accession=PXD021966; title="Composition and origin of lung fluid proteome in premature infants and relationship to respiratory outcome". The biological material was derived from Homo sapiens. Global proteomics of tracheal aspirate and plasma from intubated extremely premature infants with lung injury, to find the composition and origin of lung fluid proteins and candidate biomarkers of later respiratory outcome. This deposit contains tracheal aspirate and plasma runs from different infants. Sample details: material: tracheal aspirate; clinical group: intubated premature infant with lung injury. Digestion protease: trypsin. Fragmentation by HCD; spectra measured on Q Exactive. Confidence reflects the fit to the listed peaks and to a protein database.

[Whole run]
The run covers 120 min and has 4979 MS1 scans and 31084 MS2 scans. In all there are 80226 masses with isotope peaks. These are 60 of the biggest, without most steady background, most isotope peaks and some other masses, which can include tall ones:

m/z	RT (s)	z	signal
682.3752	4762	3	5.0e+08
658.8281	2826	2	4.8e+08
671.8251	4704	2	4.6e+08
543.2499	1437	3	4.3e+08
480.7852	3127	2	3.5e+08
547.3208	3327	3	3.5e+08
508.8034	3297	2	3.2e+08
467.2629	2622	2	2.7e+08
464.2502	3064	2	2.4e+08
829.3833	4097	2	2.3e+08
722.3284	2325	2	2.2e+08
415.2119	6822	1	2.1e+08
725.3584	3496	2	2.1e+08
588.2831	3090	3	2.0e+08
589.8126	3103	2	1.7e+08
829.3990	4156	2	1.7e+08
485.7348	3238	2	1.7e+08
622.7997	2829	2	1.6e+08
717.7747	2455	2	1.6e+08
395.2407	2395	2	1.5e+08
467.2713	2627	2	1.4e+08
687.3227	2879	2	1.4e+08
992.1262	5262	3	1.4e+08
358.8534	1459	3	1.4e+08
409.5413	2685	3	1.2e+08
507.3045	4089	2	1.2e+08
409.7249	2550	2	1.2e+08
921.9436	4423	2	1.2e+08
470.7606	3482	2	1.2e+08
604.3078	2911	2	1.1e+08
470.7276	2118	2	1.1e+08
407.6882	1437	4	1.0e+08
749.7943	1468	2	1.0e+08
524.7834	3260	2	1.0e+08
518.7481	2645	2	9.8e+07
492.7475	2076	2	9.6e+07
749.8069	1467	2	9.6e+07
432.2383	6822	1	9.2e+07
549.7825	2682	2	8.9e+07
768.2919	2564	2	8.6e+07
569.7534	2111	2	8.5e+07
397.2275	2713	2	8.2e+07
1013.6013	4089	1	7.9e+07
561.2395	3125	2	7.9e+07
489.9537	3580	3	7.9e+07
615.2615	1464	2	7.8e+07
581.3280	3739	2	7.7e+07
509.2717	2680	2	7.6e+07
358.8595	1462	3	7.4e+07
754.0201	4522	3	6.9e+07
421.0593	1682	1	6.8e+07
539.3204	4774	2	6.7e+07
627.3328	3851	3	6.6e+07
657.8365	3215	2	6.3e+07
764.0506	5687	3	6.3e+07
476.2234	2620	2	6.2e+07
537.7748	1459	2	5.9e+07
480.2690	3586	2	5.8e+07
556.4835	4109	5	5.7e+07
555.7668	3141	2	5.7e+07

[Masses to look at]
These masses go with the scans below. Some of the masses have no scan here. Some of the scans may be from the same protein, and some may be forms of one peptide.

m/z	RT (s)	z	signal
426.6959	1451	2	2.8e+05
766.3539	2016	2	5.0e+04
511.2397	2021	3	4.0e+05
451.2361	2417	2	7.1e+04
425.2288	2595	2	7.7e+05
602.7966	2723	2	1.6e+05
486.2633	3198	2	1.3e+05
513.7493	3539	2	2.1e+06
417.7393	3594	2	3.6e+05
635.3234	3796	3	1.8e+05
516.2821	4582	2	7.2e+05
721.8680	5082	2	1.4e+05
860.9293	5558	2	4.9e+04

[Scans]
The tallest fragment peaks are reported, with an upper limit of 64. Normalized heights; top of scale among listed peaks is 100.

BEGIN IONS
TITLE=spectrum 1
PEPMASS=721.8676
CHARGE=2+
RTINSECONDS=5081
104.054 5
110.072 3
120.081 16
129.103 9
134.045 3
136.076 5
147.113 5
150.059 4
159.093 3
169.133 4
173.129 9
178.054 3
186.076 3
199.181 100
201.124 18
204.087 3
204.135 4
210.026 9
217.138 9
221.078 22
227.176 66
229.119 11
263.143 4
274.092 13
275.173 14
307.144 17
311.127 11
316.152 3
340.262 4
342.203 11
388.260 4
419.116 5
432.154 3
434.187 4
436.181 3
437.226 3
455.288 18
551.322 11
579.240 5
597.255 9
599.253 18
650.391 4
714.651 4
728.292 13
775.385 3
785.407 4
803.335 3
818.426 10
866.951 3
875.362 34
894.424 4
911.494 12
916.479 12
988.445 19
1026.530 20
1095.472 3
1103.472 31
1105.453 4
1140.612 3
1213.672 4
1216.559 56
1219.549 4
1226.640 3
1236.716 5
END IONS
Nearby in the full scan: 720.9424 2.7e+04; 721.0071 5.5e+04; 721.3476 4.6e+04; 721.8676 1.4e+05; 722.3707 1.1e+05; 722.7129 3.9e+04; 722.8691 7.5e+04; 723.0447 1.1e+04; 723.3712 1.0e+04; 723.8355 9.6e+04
Fragment assignments:
| m/z | ion |
|---|---|
| 120.08 | imm. F |
| 129.10 | y1-H2O |
| 136.08 | imm. Y |
| 147.11 | y1 |
| 199.18 | a2 |
| 201.12 | int. LD-CO |
| 227.18 | b2 |
| 229.12 | int. LD |
| 307.14 | y2 |
| 340.26 | b3 |
| 342.20 | int. ILD |
| 436.18 | y3 |
| 455.29 | b4 |
| 599.25 | y4 |
| 728.29 | y5 |
| 875.36 | y6 |
| 988.45 | y7 |
| 1103.47 | y8 |
| 1216.56 | y9 |
Assignment: LILDIFEYEC[+57.0215]K
Confidence: 99%
From: Adhesion G protein-coupled receptor F5 (ADGRF5, Q8IZF2)

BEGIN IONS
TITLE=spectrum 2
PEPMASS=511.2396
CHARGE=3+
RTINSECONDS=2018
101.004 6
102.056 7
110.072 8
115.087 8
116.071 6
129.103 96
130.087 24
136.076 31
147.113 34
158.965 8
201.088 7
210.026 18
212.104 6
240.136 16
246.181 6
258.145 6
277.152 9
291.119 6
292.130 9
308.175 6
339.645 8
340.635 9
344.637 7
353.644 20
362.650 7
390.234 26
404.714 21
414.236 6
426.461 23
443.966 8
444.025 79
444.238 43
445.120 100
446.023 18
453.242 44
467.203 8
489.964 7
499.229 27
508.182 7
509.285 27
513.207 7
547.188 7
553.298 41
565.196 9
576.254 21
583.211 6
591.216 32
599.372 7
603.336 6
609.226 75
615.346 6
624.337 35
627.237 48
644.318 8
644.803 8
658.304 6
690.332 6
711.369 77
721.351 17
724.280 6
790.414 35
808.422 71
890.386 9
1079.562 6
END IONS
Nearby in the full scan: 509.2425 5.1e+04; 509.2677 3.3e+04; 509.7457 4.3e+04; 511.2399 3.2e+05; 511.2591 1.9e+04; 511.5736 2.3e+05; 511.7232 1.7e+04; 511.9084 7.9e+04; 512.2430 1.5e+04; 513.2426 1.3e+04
Fragment assignments:
| m/z | ion |
|---|---|
| 102.06 | a1 |
| 110.07 | imm. H |
| 129.10 | y1-H2O |
| 130.09 | y1-NH3 |
| 136.08 | imm. Y |
| 147.11 | y1 |
| 246.18 | y2 |
| 277.15 | y5 2+ |
| 292.13 | int. AYG |
| 353.64 | b7-H2O 2+ |
| 362.65 | b7 2+ |
| 390.23 | y4 |
| 404.71 | y8 2+ |
| 444.24 | y9-H2O 2+ |
| 453.24 | y9 2+ |
| 508.18 | b5-H2O |
| 553.30 | y5 |
| 609.23 | b6-H2O |
| 624.34 | y6 |
| 627.24 | b6 |
| 711.37 | y7 |
| 724.28 | b7 |
| 790.41 | y8-H2O |
| 808.42 | y8 |
Assignment: EGDHSTPPSAYGSVK
Confidence: 99%
From: Annexin A2 (ANXA2, P07355) (or a close relative)

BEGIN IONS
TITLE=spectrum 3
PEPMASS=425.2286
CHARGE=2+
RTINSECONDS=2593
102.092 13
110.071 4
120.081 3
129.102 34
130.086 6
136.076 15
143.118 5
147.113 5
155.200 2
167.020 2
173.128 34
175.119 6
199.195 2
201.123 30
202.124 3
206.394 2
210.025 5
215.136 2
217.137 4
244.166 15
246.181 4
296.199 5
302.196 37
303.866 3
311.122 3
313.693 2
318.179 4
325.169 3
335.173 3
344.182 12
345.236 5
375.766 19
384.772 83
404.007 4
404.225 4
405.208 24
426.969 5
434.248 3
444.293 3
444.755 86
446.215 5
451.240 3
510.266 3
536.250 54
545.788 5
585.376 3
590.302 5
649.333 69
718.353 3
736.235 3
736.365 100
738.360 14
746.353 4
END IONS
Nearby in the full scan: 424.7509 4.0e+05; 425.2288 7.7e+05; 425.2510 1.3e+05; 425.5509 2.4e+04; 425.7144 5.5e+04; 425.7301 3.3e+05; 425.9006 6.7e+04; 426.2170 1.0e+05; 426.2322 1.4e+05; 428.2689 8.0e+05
Fragment assignments:
| m/z | ion |
|---|---|
| 173.13 | a2 |
| 175.12 | y1 |
| 201.12 | b2 |
| 202.12 | b2 M+1 |
| 296.20 | b3-H2O |
| 325.17 | y5 2+ |
| 405.21 | y3 |
| 536.25 | y4 |
| 649.33 | y5 |
| 718.35 | y6-H2O |
| 736.37 | y6 |
Assignment: ISIMTER
Confidence: 99%
From: Annexin A2 (ANXA2, P07355) (or a close relative)

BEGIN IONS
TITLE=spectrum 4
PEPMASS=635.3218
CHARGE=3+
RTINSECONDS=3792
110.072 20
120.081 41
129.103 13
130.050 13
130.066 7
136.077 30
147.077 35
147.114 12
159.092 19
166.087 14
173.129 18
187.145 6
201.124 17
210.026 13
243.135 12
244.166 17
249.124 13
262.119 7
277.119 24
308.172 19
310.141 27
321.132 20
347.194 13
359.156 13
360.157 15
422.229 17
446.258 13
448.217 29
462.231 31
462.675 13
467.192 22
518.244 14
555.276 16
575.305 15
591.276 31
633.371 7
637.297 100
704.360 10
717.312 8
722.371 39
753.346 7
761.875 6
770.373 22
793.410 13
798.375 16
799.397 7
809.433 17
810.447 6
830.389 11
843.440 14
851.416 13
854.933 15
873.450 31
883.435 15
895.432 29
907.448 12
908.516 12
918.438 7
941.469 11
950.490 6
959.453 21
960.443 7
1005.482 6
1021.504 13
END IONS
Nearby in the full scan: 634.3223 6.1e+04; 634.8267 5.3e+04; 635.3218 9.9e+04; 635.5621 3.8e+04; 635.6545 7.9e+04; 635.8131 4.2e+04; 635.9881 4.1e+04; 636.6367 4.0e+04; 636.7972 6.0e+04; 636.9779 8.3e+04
Fragment assignments:
| m/z | ion |
|---|---|
| 120.08 | imm. F |
| 129.10 | y1-H2O |
| 130.07 | y2-NH3 2+ |
| 147.11 | y1 |
| 347.19 | y3 |
| 359.16 | b3 |
| 446.26 | y4 |
| 555.28 | b5 |
| 575.31 | y5 |
| 704.36 | y6-H2O |
| 722.37 | y6 |
| 753.35 | b7-NH3 |
| 770.37 | b7 |
| 793.41 | y7 |
| 883.44 | b8 |
| 907.45 | y8 |
| 1021.50 | y9 |
Assignment: KDDPVTNLNNAFEVAEK
Confidence: 99%
From: Alpha-actinin-4 (ACTN4, O43707)

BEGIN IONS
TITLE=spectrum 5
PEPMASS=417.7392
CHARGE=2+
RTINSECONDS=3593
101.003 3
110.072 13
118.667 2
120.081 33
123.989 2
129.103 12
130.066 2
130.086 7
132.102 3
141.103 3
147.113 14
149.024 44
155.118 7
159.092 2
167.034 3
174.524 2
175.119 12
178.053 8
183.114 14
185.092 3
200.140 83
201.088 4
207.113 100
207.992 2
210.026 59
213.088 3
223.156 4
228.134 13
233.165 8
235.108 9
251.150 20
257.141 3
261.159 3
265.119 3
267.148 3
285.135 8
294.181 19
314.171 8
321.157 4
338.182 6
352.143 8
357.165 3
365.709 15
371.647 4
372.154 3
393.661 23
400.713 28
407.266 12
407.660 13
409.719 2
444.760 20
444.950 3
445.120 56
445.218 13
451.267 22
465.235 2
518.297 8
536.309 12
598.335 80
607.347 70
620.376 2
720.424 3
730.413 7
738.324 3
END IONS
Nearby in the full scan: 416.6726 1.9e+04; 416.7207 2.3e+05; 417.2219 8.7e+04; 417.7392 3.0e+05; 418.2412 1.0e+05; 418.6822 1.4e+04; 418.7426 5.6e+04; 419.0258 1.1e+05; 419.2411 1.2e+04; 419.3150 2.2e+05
Fragment assignments:
| m/z | ion |
|---|---|
| 120.08 | imm. F |
| 129.10 | y1-H2O |
| 130.09 | y1-NH3 |
| 147.11 | y1 |
| 200.14 | a2 |
| 228.13 | b2 |
| 294.18 | y2 |
| 314.17 | int. LAE |
| 407.27 | y3 |
| 518.30 | y4-H2O |
| 536.31 | y4 |
| 607.35 | y5 |
| 720.42 | y6 |
Assignment: NLAELFK
Confidence: 99%
From: Peroxiredoxin-5, mitochondrial (PRDX5, P30044)

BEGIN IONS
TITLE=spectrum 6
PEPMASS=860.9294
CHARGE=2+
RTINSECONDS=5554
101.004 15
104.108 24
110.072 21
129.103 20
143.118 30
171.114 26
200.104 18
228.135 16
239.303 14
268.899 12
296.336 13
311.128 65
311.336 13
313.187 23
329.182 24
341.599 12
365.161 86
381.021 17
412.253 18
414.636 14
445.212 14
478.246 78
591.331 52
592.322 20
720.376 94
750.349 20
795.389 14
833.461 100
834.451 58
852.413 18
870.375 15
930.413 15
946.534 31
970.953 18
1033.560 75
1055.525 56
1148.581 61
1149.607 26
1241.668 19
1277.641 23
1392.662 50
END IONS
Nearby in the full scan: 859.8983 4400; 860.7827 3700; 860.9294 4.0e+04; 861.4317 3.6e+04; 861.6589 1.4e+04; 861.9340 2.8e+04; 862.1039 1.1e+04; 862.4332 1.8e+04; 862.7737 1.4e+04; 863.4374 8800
Fragment assignments:
| m/z | ion |
|---|---|
| 143.12 | a2 |
| 171.11 | b2 |
| 228.14 | b3 |
| 329.18 | b4 |
| 365.16 | y3 |
| 478.25 | y4 |
| 591.33 | y5 |
| 720.38 | y6 |
| 833.46 | y7 |
| 852.41 | p-NH3 2+ |
| 870.38 | b9-H2O |
| 946.53 | y8 |
| 1033.56 | y9 |
| 1148.58 | y10 |
| 1277.64 | y11 |
| 1392.66 | y12 |
Assignment: GLGTDEDSLIEIICSR
Confidence: 99%
From: Annexin A2 (ANXA2, P07355) (or a close relative)

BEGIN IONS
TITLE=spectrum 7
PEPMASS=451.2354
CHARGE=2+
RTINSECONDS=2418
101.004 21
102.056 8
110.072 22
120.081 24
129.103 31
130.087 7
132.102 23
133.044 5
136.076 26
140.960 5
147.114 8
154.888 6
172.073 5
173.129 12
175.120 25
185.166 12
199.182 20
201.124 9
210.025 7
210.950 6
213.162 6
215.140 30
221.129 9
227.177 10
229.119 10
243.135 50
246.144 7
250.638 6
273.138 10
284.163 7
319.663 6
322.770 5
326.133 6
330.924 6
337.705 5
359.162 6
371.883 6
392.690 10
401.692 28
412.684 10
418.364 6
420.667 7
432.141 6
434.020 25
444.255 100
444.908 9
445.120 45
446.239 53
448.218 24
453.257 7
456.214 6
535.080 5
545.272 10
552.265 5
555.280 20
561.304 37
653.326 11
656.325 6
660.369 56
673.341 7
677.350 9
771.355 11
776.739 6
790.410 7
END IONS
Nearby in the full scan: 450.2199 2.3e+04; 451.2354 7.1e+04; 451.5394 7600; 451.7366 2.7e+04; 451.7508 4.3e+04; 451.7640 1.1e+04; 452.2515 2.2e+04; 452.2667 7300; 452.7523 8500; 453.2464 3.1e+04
Fragment assignments:
| m/z | ion |
|---|---|
| 132.10 | y1 |
| 229.12 | y2-NH3 |
| 246.14 | y2 |
| 319.66 | b6-H2O 2+ |
| 359.16 | b3 |
| 456.21 | b4 |
| 555.28 | b5 |
| 656.33 | b6 |
Assignment: KDDPVTNL
Confidence: 75%
From: Alpha-actinin-4 (ACTN4, O43707), if the peptide is right

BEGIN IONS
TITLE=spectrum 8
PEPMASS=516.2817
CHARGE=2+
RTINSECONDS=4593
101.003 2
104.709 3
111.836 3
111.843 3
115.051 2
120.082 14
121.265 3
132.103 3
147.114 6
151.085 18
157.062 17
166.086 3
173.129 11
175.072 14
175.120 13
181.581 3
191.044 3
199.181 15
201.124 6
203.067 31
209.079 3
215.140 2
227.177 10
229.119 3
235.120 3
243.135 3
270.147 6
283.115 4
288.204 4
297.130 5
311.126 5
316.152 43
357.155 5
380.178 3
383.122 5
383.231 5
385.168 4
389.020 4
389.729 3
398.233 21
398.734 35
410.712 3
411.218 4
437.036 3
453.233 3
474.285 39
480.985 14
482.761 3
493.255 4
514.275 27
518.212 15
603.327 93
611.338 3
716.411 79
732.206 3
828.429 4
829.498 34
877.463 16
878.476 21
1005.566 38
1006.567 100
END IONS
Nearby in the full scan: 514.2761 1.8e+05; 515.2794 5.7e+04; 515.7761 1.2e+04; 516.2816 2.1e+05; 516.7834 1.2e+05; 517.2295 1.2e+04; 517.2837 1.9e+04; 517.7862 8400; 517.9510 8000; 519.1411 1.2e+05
Fragment assignments:
| m/z | ion |
|---|---|
| 175.07 | a2 |
| 175.12 | y1 |
| 199.18 | int. LL-CO |
| 201.12 | int. DL-CO |
| 203.07 | b2 |
| 215.14 | int. LE-CO |
| 227.18 | int. LL |
| 229.12 | int. DL |
| 243.14 | int. LE |
| 288.20 | y2 |
| 316.15 | b3 |
| 474.29 | y3 |
| 603.33 | y4 |
| 716.41 | y5 |
| 829.50 | y6 |
Assignment: SDLLEWIR
Confidence: 99%
From: Alpha-actinin-4 (ACTN4, O43707) (or a close relative)

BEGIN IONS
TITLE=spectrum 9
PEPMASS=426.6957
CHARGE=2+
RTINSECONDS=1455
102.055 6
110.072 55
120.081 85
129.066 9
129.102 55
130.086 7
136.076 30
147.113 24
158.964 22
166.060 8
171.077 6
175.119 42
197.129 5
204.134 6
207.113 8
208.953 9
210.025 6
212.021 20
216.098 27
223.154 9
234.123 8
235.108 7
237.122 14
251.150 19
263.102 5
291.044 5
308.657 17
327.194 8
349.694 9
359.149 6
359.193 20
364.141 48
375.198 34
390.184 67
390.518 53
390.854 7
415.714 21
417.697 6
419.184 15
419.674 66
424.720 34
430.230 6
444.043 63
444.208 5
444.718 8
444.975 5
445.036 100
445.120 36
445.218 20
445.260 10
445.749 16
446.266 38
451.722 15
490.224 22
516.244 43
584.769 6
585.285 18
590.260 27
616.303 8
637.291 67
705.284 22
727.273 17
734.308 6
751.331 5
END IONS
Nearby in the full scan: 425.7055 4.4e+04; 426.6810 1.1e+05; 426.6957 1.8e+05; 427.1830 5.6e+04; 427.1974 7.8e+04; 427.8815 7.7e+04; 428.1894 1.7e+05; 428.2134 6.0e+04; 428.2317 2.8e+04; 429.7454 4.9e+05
Fragment assignments:
| m/z | ion |
|---|---|
| 102.06 | imm. E |
| 120.08 | imm. F |
| 175.12 | y1 |
| 216.10 | b2 |
| 375.20 | y3 |
| 490.22 | y4 |
| 637.29 | y5 |
| 734.31 | y6-NH3 |
| 751.33 | y6 |
Assignment: TNFDAER
Confidence: 99%
From: Annexin A2 (ANXA2, P07355) (or a close relative)

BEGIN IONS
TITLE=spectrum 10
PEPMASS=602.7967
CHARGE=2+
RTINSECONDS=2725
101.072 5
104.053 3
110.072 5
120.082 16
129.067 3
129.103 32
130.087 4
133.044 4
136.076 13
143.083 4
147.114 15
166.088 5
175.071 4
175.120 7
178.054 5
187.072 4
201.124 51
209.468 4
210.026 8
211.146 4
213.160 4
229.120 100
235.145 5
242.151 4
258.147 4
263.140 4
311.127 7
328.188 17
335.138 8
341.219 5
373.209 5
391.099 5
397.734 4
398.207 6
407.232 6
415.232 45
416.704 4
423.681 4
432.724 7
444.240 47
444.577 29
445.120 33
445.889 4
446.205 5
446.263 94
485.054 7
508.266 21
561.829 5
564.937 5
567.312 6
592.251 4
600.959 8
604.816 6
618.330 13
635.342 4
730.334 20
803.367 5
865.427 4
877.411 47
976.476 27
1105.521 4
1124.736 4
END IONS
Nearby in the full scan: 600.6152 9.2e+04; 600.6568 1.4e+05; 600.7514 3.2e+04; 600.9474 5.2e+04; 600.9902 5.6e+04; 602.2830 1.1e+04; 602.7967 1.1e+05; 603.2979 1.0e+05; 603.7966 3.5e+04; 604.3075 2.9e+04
Fragment assignments:
| m/z | ion |
|---|---|
| 120.08 | imm. F |
| 129.10 | y1-H2O |
| 130.09 | y1-NH3 |
| 147.11 | y1 |
| 187.07 | int. EG |
| 201.12 | a2 |
| 229.12 | b2 |
| 328.19 | b3 |
| 398.21 | y4-NH3 |
| 415.23 | y4 |
| 730.33 | y7 |
| 877.41 | y8 |
| 976.48 | y9 |
| 1105.52 | y10 |
Assignment: VEVFEGEPGNK
Confidence: 99%
From: Peroxiredoxin-5, mitochondrial (PRDX5, P30044)

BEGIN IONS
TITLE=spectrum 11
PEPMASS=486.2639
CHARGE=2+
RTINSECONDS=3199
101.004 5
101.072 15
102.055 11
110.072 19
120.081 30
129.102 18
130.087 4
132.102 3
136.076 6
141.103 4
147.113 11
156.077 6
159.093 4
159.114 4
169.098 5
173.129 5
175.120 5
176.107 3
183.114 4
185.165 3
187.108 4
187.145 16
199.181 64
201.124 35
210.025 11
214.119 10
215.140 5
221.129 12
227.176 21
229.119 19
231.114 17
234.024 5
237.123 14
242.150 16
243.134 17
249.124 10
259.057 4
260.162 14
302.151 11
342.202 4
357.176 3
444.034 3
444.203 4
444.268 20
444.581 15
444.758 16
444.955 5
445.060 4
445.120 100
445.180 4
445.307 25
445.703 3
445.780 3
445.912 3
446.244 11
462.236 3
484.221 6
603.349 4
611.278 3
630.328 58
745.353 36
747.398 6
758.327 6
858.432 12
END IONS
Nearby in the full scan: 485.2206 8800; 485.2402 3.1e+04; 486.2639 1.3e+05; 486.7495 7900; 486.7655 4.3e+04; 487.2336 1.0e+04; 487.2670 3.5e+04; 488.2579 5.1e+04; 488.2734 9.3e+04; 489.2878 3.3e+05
Fragment assignments:
| m/z | ion |
|---|---|
| 102.06 | imm. E |
| 129.10 | y1-H2O |
| 130.09 | y1-NH3 |
| 147.11 | y1 |
| 159.09 | imm. W |
| 199.18 | a2 |
| 227.18 | b2 |
| 342.20 | b3 |
| 462.24 | y3 |
| 484.22 | int. PAWE |
| 630.33 | y5 |
| 745.35 | y6 |
| 858.43 | y7 |
Assignment: LLDPAWEK
Confidence: 98%
From: Alpha-actinin-4 (ACTN4, O43707) (or a close relative)

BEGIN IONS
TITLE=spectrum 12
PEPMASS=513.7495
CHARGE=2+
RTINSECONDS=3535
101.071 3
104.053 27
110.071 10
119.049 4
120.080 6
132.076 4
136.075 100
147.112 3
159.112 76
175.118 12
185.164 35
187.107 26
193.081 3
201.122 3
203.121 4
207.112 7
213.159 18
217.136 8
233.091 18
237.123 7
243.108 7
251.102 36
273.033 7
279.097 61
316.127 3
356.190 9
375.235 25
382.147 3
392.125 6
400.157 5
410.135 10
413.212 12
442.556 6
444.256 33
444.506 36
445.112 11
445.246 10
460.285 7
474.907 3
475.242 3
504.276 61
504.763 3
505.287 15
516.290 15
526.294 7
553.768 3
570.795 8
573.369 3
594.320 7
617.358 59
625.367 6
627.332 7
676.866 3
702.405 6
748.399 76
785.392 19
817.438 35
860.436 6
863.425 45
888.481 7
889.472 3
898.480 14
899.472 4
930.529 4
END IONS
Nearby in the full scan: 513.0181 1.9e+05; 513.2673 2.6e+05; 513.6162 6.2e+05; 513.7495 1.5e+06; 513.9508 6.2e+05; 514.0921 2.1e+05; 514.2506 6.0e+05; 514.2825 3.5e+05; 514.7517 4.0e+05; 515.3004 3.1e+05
Fragment assignments:
| m/z | ion |
|---|---|
| 104.05 | imm. M |
| 136.08 | imm. Y |
| 175.12 | y1 |
| 201.12 | int. SI |
| 251.10 | a2 |
| 279.10 | b2 |
| 375.24 | y3 |
| 392.13 | b3-H2O |
| 410.14 | b3 |
| 504.28 | y4 |
| 617.36 | y5 |
| 748.40 | y6 |
| 863.43 | y7 |
Assignment: YDMLESIR
Confidence: 99%
From: Annexin A2 (ANXA2, P07355) (or a close relative)

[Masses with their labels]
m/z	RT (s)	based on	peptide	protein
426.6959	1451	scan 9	TNFDAER	ANXA2 (or a close relative)
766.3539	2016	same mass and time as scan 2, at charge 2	EGDHSTPPSAYGSVK	ANXA2 (or a close relative)
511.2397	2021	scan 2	EGDHSTPPSAYGSVK	ANXA2 (or a close relative)
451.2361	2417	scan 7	KDDPVTNL (uncertain)	ACTN4, if the peptide is right
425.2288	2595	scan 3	ISIMTER	ANXA2 (or a close relative)
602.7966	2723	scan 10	VEVFEGEPGNK	PRDX5
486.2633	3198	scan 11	LLDPAWEK	ACTN4 (or a close relative)
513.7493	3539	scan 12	YDMLESIR	ANXA2 (or a close relative)
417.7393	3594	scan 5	NLAELFK	PRDX5
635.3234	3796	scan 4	KDDPVTNLNNAFEVAEK	ACTN4
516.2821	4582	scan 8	SDLLEWIR	ACTN4 (or a close relative)
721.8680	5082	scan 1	LILDIFEYEC[+57.0215]K	ADGRF5
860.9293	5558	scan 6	GLGTDEDSLIEIICSR	ANXA2 (or a close relative)

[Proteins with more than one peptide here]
- Scans 2, 3, 6, 9 and 12: 5 peptides of Annexin A2 (ANXA2, P07355). These scans cover residues 14-28, 31-37, 120-135, 214-220 and 238-245 of its 339 residues. Each could also come from a close relative.
- Scans 4, 8 and 11: 3 peptides of Alpha-actinin-4 (ACTN4, O43707). These scans cover residues 43-50, 217-233 and 303-310 of its 911 residues. 2 of the peptides could also come from a close relative. Scan 7 may belong here too.
- Scans 5 and 10: 2 peptides of Peroxiredoxin-5, mitochondrial (PRDX5, P30044). These scans cover residues 65-75 and 77-83 of its 214 residues.